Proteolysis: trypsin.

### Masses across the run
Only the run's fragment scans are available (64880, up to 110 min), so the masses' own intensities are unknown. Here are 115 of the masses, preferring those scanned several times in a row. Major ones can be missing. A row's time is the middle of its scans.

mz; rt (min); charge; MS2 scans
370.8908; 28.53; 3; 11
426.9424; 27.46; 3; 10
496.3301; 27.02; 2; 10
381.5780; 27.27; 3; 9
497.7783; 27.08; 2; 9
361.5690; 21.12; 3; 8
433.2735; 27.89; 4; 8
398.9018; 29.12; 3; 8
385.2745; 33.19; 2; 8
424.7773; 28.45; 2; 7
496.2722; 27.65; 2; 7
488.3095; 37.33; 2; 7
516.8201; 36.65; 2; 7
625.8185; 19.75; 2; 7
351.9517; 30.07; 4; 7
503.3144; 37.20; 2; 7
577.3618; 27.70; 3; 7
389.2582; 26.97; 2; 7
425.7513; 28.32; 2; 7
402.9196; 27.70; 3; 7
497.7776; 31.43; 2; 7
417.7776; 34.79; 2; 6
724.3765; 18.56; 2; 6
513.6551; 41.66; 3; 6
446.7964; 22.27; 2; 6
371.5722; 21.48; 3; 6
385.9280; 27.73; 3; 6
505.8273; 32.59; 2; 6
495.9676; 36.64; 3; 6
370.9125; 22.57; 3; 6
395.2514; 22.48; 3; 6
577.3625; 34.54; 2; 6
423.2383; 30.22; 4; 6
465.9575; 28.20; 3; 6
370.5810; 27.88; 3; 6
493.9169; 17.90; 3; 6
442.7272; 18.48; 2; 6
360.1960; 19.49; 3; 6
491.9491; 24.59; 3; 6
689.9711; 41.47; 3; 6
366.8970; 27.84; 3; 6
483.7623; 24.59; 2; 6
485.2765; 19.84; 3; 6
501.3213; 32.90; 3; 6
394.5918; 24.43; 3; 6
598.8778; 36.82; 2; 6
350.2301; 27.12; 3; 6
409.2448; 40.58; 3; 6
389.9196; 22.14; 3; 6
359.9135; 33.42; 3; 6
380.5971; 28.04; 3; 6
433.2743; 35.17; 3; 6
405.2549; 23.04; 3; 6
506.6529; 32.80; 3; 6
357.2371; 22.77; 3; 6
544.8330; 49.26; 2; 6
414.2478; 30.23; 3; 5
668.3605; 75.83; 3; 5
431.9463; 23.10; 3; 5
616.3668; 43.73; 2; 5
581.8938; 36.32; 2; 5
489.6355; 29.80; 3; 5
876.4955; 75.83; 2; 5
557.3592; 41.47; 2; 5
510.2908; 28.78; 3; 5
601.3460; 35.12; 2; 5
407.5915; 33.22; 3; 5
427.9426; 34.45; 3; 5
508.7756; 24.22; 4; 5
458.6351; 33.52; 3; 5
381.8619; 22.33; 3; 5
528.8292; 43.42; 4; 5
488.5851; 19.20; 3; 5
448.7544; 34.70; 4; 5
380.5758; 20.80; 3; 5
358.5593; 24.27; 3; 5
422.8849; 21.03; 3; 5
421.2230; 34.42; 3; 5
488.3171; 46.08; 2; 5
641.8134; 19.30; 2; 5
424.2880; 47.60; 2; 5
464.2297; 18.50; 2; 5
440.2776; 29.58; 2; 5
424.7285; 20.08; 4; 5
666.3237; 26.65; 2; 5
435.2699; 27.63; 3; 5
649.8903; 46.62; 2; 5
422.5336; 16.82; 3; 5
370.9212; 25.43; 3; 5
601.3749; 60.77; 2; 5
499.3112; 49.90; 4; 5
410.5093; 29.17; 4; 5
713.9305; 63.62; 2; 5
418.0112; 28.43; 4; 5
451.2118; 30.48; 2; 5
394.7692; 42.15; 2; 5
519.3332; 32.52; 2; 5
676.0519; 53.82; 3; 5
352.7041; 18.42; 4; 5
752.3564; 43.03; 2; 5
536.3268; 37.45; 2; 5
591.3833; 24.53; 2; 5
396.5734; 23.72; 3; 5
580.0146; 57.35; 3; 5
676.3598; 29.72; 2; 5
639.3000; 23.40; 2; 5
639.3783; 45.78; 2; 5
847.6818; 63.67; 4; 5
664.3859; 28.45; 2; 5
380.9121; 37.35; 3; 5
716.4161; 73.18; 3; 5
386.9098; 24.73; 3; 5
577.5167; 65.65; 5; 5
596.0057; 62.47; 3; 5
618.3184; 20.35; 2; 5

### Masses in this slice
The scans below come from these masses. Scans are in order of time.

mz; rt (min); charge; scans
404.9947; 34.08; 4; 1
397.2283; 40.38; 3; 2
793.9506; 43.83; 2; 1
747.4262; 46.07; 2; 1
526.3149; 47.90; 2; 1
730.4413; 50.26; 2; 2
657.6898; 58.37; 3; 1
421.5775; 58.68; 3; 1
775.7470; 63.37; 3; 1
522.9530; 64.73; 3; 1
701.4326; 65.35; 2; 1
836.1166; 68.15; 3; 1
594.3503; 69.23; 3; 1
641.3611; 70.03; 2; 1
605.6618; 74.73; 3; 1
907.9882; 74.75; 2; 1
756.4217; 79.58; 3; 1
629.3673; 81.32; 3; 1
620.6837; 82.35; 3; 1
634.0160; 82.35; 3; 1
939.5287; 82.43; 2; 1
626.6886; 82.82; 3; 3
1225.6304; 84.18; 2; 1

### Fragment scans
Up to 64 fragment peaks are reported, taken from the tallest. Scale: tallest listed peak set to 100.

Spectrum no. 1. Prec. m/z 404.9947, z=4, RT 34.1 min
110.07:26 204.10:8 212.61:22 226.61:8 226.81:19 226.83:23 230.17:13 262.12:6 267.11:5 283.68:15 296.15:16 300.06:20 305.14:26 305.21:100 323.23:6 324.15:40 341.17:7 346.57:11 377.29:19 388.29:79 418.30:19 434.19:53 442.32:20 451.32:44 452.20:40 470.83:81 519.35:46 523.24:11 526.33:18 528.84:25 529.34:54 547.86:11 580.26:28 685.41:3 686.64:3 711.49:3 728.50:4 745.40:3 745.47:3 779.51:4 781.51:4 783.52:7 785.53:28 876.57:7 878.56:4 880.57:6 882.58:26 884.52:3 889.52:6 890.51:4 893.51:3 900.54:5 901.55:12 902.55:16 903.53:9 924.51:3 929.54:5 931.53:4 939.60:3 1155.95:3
Candidate sequences:
1) HWQAGPGK[TMTpro]K[TMTpro] 0.99
Matched peaks: whole tag 305.21, y3^2 470.83, b3-18 434.19, y4^2 519.35, y1 451.32, b2 324.15, b3 452.20, b5 580.26, H immonium 110.07, y2^2 442.32, a2 296.15, y4^3 346.57, y5^2 547.86, b4 523.24, b3^2 226.61, b4^2 262.12

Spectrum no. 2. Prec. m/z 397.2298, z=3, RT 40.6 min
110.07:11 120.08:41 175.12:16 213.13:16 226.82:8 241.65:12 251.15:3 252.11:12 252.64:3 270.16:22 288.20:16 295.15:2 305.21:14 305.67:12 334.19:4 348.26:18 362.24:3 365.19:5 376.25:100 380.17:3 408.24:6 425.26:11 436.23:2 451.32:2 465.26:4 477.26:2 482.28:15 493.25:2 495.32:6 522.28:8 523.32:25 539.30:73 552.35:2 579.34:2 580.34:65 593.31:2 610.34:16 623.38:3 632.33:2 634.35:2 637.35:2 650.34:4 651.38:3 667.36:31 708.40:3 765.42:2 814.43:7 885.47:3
Candidate sequences:
1) [TMTpro]-AFGAGGHLR 0.50
2) [TMTpro]-AFGAGGHIR 0.50
Leucine and isoleucine cannot be told apart here.
Matched peaks for the first candidate: b1 376.25, y5 539.30, b3 580.34, F immonium 120.08, y7 667.36, b2 523.32, y5^2 270.16, a1 348.26, y2 288.20, y6 610.34, y1 175.12, y3^2 213.13, y4 482.28, whole tag 305.21, int. GGH 252.11, y4^2 241.65, y6^2 305.67, y3 425.26, H immonium 110.07, y5-17 522.28, y8 814.43, a2 495.32, y3-17 408.24, int. GGHL 365.19, y7^2 334.19, y4-17 465.26, y7-17 650.34, a4 623.38, b4 651.38, int. HL 251.15, b5 708.40, a3 552.35, b6 765.42, y6-17 593.31

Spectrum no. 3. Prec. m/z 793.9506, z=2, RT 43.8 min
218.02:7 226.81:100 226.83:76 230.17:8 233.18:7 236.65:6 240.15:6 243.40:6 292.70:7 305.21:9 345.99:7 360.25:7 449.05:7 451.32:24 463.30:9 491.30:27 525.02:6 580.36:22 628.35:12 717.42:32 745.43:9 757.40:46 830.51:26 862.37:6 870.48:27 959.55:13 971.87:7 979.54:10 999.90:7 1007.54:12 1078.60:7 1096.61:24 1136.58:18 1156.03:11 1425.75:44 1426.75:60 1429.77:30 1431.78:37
Candidate sequences:
1) [TMTpro]-WHELHEK[TMTpro] 0.99
Matched peaks: b3 757.40, y3 717.42, b4 870.48, b1 491.30, y4 830.51, y6 1096.61, y1 451.32, y2 580.36, b6 1136.58, y5 959.55, b2 628.35, b5 1007.54, a5 979.54, a1 463.30, whole tag 305.21, y6-18 1078.60

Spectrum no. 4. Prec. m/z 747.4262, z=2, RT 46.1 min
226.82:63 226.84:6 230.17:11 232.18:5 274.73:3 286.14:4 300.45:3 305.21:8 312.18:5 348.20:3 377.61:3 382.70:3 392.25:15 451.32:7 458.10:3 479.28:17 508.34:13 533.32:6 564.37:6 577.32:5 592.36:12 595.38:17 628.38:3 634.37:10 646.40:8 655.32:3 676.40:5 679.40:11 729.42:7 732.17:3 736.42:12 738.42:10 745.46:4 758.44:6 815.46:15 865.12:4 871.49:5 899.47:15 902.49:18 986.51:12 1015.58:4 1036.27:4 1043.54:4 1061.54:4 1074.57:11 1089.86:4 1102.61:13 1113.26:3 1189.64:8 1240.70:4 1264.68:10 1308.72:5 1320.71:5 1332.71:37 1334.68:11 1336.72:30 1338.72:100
Candidate sequences:
1) [TMTpro]-SSISGYSGK[TMTpro] 0.99
Matched peaks: y6 902.49, y3 595.38, b2 479.28, y5 815.46, b1 392.25, y8 1102.61, y2 508.34, b7 986.51, b3 592.36, b5 736.42, b4 679.40, parent-18^2 738.42, whole tag 305.21, y1 451.32, a3 564.37, y4 758.44, y7 1015.58, b8 1043.54

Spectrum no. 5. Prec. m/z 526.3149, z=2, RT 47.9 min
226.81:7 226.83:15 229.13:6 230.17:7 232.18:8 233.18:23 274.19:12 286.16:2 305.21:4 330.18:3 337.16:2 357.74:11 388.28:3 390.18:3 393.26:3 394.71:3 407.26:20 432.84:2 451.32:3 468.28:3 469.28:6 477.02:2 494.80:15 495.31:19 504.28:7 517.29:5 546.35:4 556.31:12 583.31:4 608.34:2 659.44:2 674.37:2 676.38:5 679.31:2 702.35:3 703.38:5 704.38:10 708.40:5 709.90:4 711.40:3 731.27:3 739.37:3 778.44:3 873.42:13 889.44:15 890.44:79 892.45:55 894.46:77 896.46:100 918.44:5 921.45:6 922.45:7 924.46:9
Candidate sequences: unknown

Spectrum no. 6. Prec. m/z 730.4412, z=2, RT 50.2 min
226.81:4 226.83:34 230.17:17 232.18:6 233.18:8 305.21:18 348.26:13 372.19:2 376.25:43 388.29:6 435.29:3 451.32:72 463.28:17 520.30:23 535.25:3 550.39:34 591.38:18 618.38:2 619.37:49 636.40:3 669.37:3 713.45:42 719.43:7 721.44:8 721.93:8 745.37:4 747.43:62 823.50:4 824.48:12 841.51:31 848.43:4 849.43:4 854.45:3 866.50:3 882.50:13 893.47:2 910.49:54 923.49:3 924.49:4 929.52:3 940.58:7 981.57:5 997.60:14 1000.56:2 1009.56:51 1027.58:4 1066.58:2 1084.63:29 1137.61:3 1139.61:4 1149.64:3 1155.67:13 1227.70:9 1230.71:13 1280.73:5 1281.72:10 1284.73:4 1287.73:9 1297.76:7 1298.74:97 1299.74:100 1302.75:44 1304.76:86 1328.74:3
Candidate sequences:
1) [TMTpro]-ASGVQYVK[TMTpro] 0.99
Matched peaks: y1 451.32, b5 747.43, b6 910.49, b7 1009.56, b4 619.37, b1 376.25, y3 713.45, y2 550.39, y4 841.51, y7 1084.63, b3 520.30, a4 591.38, whole tag 305.21, b2 463.28, y6 997.60, a6 882.50, a1 348.26, y4-17 824.48, parent-17^2 721.93, parent-18^2 721.44, y5 940.58, a7 981.57, y4-18 823.50, a2 435.29, int. SGVQ 372.19, b6-17 893.47

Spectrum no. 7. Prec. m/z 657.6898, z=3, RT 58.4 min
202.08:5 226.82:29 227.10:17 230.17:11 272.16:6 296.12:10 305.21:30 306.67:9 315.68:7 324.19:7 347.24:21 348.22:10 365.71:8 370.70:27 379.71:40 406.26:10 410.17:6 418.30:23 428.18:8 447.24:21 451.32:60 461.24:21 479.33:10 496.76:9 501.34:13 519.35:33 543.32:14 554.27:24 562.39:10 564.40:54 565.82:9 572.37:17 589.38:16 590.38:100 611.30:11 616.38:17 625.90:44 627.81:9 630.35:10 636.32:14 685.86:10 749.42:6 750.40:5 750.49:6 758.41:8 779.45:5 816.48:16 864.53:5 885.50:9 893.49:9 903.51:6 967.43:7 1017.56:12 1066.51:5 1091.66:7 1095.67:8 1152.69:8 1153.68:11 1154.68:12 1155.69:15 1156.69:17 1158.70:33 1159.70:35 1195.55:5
Candidate sequences:
1) [TMTpro]-THSQYADNWLK[TMTpro] 0.99
Matched peaks: y1 451.32, y2 564.40, b4^2 379.71, whole tag 305.21, b4-18^2 370.70, b7^2 554.27, b5^2 461.24, b2 543.32, b8^2 611.30, b3 630.35, b1 406.26, b3-18^2 306.67, b6^2 496.76, b4 758.41, b3^2 315.68, y3 750.49, b2^2 272.16, y4 864.53

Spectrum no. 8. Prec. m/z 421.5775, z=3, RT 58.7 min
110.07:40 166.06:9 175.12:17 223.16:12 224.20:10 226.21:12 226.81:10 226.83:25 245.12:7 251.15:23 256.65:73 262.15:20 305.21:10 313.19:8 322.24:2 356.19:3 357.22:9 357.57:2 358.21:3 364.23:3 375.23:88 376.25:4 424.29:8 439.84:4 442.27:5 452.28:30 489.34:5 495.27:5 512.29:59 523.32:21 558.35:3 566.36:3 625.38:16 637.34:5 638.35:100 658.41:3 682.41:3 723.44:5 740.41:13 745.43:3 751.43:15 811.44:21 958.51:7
Candidate sequences:
1) [TMTpro]-FADIHLSR 0.99
Matched peaks: b3 638.35, y3 375.23, y4^2 256.65, y4 512.29, H immonium 110.07, b1 452.28, int. IH 251.15, y7 811.44, b2 523.32, y2 262.15, y1 175.12, y5 625.38, b4 751.43, y6 740.41, int. IH-28 223.16, whole tag 305.21, y3-18 357.22, y5^2 313.19, a1 424.29, y2-17 245.12, a4 723.44, y4-17 495.27, y3-17 358.21, int. IHL 364.23

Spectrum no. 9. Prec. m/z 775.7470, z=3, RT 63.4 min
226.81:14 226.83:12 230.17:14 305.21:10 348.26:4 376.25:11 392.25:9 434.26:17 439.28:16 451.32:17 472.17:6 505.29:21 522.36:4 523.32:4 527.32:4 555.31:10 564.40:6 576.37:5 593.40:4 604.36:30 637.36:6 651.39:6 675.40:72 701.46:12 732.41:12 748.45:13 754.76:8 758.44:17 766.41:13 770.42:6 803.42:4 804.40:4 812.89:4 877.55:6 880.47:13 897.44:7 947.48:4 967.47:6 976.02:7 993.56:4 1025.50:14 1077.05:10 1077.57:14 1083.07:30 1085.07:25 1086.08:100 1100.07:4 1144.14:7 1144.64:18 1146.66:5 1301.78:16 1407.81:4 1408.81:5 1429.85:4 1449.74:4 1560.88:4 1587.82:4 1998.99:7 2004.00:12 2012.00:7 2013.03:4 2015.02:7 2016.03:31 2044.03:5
Candidate sequences: no reliable match
Some peaks fit a peptide that may have been co-isolated: [TMTpro]-AFNEMQPIVDRQAAK[TMTpro]/3 at m/z 776.10, with y1 451.32, y2 522.36, b2 523.32, y3 593.40, b3 637.36, b4 766.41, y5 877.55, b5 897.44, b6 1025.50, y9 1301.78, y10 1429.85, b10 1449.74, y11 1560.88

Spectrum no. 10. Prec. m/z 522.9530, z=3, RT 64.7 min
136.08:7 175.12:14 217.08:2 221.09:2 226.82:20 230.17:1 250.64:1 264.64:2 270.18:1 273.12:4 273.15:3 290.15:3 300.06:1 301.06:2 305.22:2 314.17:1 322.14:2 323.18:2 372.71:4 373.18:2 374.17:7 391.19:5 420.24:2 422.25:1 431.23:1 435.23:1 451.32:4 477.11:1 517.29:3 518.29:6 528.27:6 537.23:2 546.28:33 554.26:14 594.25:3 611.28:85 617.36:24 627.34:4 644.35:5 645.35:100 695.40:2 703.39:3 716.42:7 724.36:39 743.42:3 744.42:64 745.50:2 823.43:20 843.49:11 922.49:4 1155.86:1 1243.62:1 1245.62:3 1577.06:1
Candidate sequences:
1) [TMTpro]-DGS[Dehydrated]VVVLGYTDR 0.80
2) [TMTpro]-D[Dehydrated]GSVVVLGYTDR 0.05
Same sequence; the site is what is uncertain.
Matched peaks for the first candidate: b4 645.35, y5 611.28, b5 744.42, y6 724.36, b3 546.28, a4 617.36, y7 823.43, y4 554.26, y1 175.12, b6 843.49, Y immonium 136.08, y3-17 374.17, a5 716.42, b3-18 528.27, a3 518.29, y3 391.19, y2-17 273.12, b4-18 627.34, y8 922.49, y5-17 594.25, y2 290.15, y4-17 537.23, int. TD 217.08, whole tag 305.22, int. GYT 322.14, int. GY 221.09, y3-18 373.18, b1 420.24, int. LGYT 435.23, int. VLG 270.18

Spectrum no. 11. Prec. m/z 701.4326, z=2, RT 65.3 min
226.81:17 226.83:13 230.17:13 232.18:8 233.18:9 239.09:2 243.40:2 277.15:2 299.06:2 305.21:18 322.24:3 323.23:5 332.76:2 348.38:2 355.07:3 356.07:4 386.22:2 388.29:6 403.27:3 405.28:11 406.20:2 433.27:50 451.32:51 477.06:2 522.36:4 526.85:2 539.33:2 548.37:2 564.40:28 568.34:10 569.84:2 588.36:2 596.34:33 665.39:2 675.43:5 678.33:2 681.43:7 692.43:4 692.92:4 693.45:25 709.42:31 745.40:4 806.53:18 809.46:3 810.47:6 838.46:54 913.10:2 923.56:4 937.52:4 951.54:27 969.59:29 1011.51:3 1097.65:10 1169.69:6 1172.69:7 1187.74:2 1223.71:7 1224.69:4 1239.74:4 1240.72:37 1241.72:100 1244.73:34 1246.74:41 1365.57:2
Candidate sequences:
1) [TMTpro]-AGYLELK[TMTpro] 0.99
Matched peaks: b5 838.46, y1 451.32, b2 433.27, b3 596.34, b4 709.42, y5 969.59, y2 564.40, b6 951.54, y3 693.45, y4 806.53, whole tag 305.21, a2 405.28, a3 568.34, a4 681.43, a5 810.47, y3-18 675.43, parent-17^2 692.92, a6 923.56, parent-18^2 692.43, int. YL 277.15, int. YLE 406.20

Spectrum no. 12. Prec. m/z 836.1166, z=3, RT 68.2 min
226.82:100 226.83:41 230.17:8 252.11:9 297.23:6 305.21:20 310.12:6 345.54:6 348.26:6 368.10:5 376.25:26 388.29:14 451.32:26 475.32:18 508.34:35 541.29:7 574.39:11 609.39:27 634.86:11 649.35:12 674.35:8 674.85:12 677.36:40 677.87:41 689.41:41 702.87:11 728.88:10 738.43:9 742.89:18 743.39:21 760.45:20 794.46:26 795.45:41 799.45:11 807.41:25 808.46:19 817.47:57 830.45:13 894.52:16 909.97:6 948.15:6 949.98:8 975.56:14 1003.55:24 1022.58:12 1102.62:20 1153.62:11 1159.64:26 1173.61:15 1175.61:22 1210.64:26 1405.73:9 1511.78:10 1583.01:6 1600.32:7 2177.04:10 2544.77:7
Candidate sequences:
1) [TMTpro]-AVVDAGWVGHGMQVGQ[Deamidated]TGK[TMTpro] 0.99
Matched peaks: b6 817.47, y5 795.45, b11^2 13C 677.87, b4 689.41, b11^2 677.36, y2 508.34, y3 609.39, b9 1159.64, y1 451.32, b1 376.25, y9 1210.64, b7 1003.55, y12-18^2 743.39, whole tag 305.21, b5 760.45, b8 1102.62, b12^2 742.89, b2 475.32, y6 894.52, a7 975.56, parent-17^3 830.45, y10^2 13C 674.85, y7 1022.58, y8 1153.62, b3 574.39, y11^2 702.87, y4 738.43, int. GHG 252.11, y10^2 674.35, a1 348.26

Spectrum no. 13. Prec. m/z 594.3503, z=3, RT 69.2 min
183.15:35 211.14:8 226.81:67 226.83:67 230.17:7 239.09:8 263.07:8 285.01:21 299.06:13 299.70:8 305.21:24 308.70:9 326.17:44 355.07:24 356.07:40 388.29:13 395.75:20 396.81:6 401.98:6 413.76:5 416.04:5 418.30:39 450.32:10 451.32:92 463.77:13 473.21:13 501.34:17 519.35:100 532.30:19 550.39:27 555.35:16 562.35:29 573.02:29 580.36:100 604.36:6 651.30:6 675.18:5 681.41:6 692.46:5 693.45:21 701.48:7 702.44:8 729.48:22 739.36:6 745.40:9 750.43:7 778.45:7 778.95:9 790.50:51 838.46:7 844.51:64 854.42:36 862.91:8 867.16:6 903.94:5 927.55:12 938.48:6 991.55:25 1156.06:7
Candidate sequences:
1) [TMTpro]-ITPLDM[Oxidation]PIEK[TMTpro] 0.50
2) [TMTpro]-LTPLDM[Oxidation]PIEK[TMTpro] 0.50
Leucine and isoleucine cannot be told apart here.
Matched peaks for the first candidate: b2 519.35, y2 580.36, y1 451.32, b5 844.51, y4 790.50, int. PLD 326.17, b1 418.30, int. PL-28 183.15, parent-64^3 573.02, y2-18 562.35, b6 991.55, whole tag 305.21, b4 729.48, y3 693.45, y4^2 395.75, b2-18 501.34, int. PLDM[Oxidation] 473.21, b6-64 927.55, int. DM[Oxidation] 263.07, int. PL 211.14

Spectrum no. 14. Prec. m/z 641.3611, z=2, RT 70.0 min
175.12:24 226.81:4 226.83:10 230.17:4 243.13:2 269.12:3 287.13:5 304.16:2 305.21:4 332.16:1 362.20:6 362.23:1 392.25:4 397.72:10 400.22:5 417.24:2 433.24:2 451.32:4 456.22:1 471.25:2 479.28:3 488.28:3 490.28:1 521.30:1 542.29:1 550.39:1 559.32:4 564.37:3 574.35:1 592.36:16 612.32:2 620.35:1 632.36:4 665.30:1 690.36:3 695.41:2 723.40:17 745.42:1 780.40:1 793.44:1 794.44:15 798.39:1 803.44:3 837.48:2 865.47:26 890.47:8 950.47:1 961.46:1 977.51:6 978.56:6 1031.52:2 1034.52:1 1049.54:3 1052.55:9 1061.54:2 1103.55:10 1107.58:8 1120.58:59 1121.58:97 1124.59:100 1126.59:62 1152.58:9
Candidate sequences:
1) [TMTpro]-SSLMAALER 0.99
Matched peaks: b6 865.47, y1 175.12, b4 723.40, b3 592.36, b5 794.44, y8 890.47, b7 978.56, y2-17 287.13, y3-17 400.22, b1 392.25, y5 559.32, parent-18^2 632.36, whole tag 305.21, b2 479.28, y7 803.44, y6 690.36, y4 488.28, a3 564.37, y2 304.16, a6 837.48, y3 417.24, y4-17 471.25, a4 695.41, y5-17 542.29, b3-18 574.35, int. SLM 332.16

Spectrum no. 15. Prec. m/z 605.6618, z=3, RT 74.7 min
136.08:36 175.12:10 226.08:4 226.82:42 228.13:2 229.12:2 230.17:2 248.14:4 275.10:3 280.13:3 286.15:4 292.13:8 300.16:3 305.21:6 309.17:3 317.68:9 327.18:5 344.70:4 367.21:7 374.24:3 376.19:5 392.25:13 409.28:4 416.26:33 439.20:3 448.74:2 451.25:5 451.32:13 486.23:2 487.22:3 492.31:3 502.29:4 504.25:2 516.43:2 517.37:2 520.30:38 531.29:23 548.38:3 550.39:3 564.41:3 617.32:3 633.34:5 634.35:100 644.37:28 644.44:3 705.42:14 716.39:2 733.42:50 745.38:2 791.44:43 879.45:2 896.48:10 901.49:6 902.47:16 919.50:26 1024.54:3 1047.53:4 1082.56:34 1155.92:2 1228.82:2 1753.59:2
Candidate sequences:
1) [TMTpro]-SQNVYQFIDLQR 0.99
Matched peaks: b3 634.35, b4 733.42, y6 791.44, b2 520.30, Y immonium 136.08, y8 1082.56, y3 416.26, y5 644.37, y7 919.50, y4 531.29, y7-17 902.47, a4 705.42, b1 392.25, b5 896.48, y1 175.12, int. YQ 292.13, y7-18 901.49, whole tag 305.21, y7-18^2 451.25, int. FID 376.19, y2-17 286.15, b2-18 502.29, a2 492.31, b6 1024.54, b3-17 617.32, b5-17 879.45, b4-17 716.39, int. ID 229.12

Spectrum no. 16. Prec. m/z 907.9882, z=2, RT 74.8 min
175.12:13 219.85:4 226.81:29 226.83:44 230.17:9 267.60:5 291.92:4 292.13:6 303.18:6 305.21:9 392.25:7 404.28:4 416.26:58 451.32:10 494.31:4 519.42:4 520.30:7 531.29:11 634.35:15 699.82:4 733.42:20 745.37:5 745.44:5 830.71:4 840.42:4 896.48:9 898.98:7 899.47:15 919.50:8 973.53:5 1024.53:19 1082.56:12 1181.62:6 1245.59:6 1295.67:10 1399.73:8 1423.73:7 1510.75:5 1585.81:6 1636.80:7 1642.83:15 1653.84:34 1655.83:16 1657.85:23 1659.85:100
The same neutral mass as scan 15, at another charge and at about the same time. Recurring here: that scan's b4, b5, b6, y1, y3, y4, y7 and y8.
Candidate sequences:
1) [TMTpro]-SQNVYQFIDLQR 0.99
Matched peaks: y3 416.26, b4 733.42, b6 1024.53, b3 634.35, parent-17^2 899.47, y1 175.12, y8 1082.56, y4 531.29, y10 1295.67, whole tag 305.21, b5 896.48, b9 1399.73, y7 919.50, b1 392.25, parent-18^2 898.98, y11 1423.73, b2 520.30, y9 1181.62, y2 303.18

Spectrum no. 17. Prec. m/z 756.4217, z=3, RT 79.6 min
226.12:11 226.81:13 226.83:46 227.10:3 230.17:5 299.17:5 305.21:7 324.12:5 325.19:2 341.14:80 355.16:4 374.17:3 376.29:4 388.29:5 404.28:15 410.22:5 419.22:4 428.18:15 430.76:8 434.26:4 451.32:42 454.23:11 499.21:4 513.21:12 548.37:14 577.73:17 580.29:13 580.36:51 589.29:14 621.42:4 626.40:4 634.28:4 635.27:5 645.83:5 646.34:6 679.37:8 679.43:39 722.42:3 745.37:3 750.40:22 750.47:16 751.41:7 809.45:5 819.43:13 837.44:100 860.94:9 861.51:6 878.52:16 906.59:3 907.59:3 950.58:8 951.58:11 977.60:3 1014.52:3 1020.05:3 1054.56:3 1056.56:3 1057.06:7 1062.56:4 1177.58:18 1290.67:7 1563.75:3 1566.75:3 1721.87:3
Candidate sequences:
1) [TMTpro]-VMGSASPQDLVQAVEK[TMTpro] 0.99
Matched peaks: b6 837.44, int. PQD 341.14, y2 580.36, y1 451.32, y3 679.43, b9 1177.58, y4 750.47, y5 878.52, b1 404.28, int. SPQD 428.18, b6-18 819.43, int. PQ 226.12, int. PQDL 454.23, b4 679.37, y5-18^2 430.76, whole tag 305.21, b10 1290.67, a6 809.45, int. VQA 299.17, b8 1062.56, a1 376.29, y6 977.60

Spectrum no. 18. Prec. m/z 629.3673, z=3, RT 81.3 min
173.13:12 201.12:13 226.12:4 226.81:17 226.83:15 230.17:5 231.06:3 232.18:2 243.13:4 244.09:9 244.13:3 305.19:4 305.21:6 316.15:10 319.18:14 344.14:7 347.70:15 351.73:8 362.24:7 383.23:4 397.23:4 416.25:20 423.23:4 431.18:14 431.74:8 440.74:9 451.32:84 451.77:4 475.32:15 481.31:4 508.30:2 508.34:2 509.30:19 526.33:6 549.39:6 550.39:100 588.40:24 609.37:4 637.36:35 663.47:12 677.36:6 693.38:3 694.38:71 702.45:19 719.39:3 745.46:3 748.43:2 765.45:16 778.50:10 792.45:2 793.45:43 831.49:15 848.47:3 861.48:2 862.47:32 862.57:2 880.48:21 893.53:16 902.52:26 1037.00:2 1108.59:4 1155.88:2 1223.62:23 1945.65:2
Candidate sequences:
1) [TMTpro]-GFQGVSIDDIVK[TMTpro] 0.99
Matched peaks: y2 550.39, y1 451.32, b4 694.38, b5 793.45, b3 637.36, b6-18 862.47, b9 1223.62, b6 880.48, b2 509.30, y5 893.53, a5 765.45, int. SIDD 431.18, int. SI 201.12, y3 663.47, int. SI-28 173.13, y4 778.50, int. SID 316.15, int. IDD 344.14, b1 362.24, whole tag 305.21, b4-17 677.36, int. GVS-18 226.12, a2 481.31, b8 1108.59, a3 609.37, int. DD 231.06, int. GVS 244.13

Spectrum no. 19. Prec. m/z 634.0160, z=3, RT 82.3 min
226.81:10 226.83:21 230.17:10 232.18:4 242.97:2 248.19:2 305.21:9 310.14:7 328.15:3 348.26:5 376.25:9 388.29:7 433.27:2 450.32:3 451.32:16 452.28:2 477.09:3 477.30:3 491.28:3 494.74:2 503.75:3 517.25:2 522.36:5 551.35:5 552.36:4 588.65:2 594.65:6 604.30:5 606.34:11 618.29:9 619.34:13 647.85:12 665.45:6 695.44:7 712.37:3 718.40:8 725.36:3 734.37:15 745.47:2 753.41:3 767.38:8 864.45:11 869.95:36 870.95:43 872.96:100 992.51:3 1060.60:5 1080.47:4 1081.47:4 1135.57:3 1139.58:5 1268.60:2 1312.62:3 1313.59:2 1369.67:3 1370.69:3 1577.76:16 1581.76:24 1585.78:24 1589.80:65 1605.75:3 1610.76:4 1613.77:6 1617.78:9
Candidate sequences:
1) [TMTpro]-ATEFSPFELTK[TMTpro], carrying a sodium ion in place of a proton (+21.982 Da) at an undetermined site 0.40
Matched peaks: y1 451.32, y8^2 647.85, b3 606.34, whole tag 305.21, b1 376.25, y3 665.45, y6 1060.60, a1 348.26, y2 552.36, y9^2 712.37, b4 753.41, b2 477.30

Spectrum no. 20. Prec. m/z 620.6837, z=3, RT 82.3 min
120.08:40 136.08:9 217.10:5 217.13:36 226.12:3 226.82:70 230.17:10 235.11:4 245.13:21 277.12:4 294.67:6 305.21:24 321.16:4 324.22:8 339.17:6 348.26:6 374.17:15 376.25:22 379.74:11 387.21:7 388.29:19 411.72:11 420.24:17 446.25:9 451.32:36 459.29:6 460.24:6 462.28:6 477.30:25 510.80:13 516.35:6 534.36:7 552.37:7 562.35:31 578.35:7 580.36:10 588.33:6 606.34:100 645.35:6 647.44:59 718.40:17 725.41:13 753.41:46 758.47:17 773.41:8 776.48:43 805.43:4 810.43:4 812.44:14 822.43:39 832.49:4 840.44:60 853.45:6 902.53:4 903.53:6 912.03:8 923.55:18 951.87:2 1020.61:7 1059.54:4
Candidate sequences:
1) [TMTpro]-ATEFSPFELT[Dehydrated]K[TMTpro] 0.90
Matched peaks: b3 606.34, b5 840.44, y3 647.44, b4 753.41, y4 776.48, F immonium 120.08, b5-18 822.43, y1 451.32, int. PF-28 217.13, b2 477.30, whole tag 305.21, b1 376.25, int. PF 245.13, y5 923.55, y4-18 758.47, int. PFE 374.17, a5 812.44, a4 725.41, y6^2 510.80, y4-18^2 379.74, y3^2 324.22, y2 534.36, y6 1020.61, a3 578.35, y2-18 516.35, a1 348.26, b3-18 588.33, b2-18 459.29, y5^2 462.28, int. FS-18 217.10, int. EF 277.12, int. FS 235.11

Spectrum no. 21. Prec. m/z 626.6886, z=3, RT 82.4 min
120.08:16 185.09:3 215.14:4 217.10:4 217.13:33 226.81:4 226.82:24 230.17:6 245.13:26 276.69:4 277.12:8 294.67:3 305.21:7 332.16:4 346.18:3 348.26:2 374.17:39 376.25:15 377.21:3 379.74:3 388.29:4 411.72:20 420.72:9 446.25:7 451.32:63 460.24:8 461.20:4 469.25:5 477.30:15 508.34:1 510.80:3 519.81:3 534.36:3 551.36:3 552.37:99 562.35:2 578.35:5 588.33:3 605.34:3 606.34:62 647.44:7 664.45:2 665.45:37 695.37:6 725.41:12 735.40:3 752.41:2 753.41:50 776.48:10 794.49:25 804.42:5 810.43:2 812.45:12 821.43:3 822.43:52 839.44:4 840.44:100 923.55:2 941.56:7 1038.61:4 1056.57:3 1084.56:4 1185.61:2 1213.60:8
Relative to scan 20, the neutral mass is about 18.01 Da heavier. The peaks in common include scan 20's b1, b2, b3, b4, b5 and y1. Shifted by that mass: that scan's y2 to 552.37, y3 to 665.45, y4 to 794.49, y5 to 941.56, y6 to 1038.61.
Candidate sequences:
1) [TMTpro]-ATEFSPFELTK[TMTpro] 0.99
Matched peaks: b5 840.44, y2 552.37, y1 451.32, b3 606.34, b5-18 822.43, b4 753.41, int. PFE 374.17, y3 665.45, int. PF-28 217.13, int. PF 245.13, y4 794.49, F immonium 120.08, b1 376.25, b2 477.30, a4 725.41, a5 812.45, y4-18 776.48, int. EF 277.12, b8 1213.60, y5 941.56, whole tag 305.21, y3-18 647.44, a3 578.35, b7 1084.56, int. FSP 332.16, int. LT 215.14, int. EFSP 461.20, y2^2 276.69, y6 1038.61, y6-18^2 510.80, y2-18 534.36, b3-18 588.33, b4-18 735.40, y6^2 519.81, a7 1056.57, int. SP 185.09, a1 348.26, y5-18 923.55, a8 1185.61

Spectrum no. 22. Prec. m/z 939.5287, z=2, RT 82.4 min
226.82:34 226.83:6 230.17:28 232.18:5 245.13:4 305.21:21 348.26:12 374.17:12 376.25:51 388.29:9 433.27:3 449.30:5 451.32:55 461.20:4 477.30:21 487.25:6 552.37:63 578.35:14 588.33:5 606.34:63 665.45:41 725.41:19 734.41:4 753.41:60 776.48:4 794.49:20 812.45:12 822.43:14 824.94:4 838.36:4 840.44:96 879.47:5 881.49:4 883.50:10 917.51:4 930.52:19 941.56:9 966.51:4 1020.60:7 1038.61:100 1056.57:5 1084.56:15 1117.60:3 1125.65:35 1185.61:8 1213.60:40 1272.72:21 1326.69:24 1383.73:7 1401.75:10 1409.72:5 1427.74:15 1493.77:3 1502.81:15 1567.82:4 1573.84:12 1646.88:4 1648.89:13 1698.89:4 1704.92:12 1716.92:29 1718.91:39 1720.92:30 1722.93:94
The same neutral mass as scan 21, at another charge and at about the same time. Shared peaks include that scan's b7, b8, y1, y2, y3, y4, y5 and y6.
Candidate sequences:
1) [TMTpro]-ATEFSPFELTK[TMTpro] 0.99
Matched peaks: y6 1038.61, b5 840.44, y2 552.37, b3 606.34, b4 753.41, y1 451.32, b1 376.25, y3 665.45, b8 1213.60, y7 1125.65, b9 1326.69, b2 477.30, whole tag 305.21, y8 1272.72, y4 794.49, parent-18^2 930.52, a4 725.41, b10 1427.74, b7 1084.56, y10 1502.81, b5-18 822.43, a3 578.35, a5 812.45, a1 348.26, int. PFE 374.17, y9 1401.75, y5 941.56, a8 1185.61, y6-18 1020.60, int. PFEL 487.25, a2 449.30, b10-18 1409.72, b3-18 588.33, a7 1056.57, y4-18 776.48, int. EFSP 461.20, int. PF 245.13

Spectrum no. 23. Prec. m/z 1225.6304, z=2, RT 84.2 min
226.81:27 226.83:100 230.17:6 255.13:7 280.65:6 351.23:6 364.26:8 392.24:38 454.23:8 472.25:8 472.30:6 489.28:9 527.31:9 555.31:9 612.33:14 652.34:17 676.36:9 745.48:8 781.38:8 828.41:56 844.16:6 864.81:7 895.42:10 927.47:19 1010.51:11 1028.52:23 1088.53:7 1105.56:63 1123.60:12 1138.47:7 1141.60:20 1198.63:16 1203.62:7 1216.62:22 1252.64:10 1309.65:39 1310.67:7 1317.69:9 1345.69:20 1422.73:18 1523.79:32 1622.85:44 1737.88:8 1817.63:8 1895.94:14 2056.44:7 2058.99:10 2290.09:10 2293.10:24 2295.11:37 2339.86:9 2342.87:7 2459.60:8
Candidate sequences:
1) [TMTpro]-SYGTDVTLGFPINEYNSLR 0.99
Matched peaks: y9 1105.56, b5 828.41, y14 1622.85, y11 1309.65, b1 392.24, y13 1523.79, b7 1028.52, parent-18^2 1216.62, b10 1345.69, b8 1141.60, b6 927.47, y12 1422.73, y5 652.34, b9 1198.63, y17 1895.94, b3 612.33, b8-18 1123.60, b7-18 1010.51, y18 2058.99, y7 895.42, y10 1252.64, y4 489.28, a2 527.31, a10 1317.69, b2 555.31, y15 1737.88, a1 364.26, int. PINE 454.23, y6 781.38, y4-17 472.25, y9-17 1088.53

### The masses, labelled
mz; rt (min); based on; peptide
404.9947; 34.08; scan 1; HWQAGPGK[TMTpro]K[TMTpro]
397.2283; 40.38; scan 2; [TMTpro]-AFGAGGHLR (I or L uncertain)
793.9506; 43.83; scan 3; [TMTpro]-WHELHEK[TMTpro]
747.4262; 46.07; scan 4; [TMTpro]-SSISGYSGK[TMTpro]
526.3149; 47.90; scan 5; unassigned
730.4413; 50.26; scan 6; [TMTpro]-ASGVQYVK[TMTpro]
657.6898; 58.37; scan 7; [TMTpro]-THSQYADNWLK[TMTpro]
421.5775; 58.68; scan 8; [TMTpro]-FADIHLSR
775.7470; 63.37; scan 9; unassigned
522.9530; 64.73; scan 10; [TMTpro]-DGS[Dehydrated]VVVLGYTDR (site uncertain)
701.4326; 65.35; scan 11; [TMTpro]-AGYLELK[TMTpro]
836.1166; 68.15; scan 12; [TMTpro]-AVVDAGWVGHGMQVGQ[Deamidated]TGK[TMTpro]
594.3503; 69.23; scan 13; [TMTpro]-ITPLDM[Oxidation]PIEK[TMTpro] (I or L uncertain)
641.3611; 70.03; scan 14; [TMTpro]-SSLMAALER
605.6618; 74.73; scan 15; [TMTpro]-SQNVYQFIDLQR
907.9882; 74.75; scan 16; [TMTpro]-SQNVYQFIDLQR
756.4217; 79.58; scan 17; [TMTpro]-VMGSASPQDLVQAVEK[TMTpro]
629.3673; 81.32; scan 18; [TMTpro]-GFQGVSIDDIVK[TMTpro]
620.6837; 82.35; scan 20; [TMTpro]-ATEFSPFELT[Dehydrated]K[TMTpro]
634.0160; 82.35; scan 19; [TMTpro]-ATEFSPFELTK[TMTpro], carrying a sodium ion in place of a proton (+21.982 Da) at an undetermined site (only a guess)
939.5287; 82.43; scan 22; [TMTpro]-ATEFSPFELTK[TMTpro]
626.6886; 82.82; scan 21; [TMTpro]-ATEFSPFELTK[TMTpro]
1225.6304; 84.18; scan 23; [TMTpro]-SYGTDVTLGFPINEYNSLR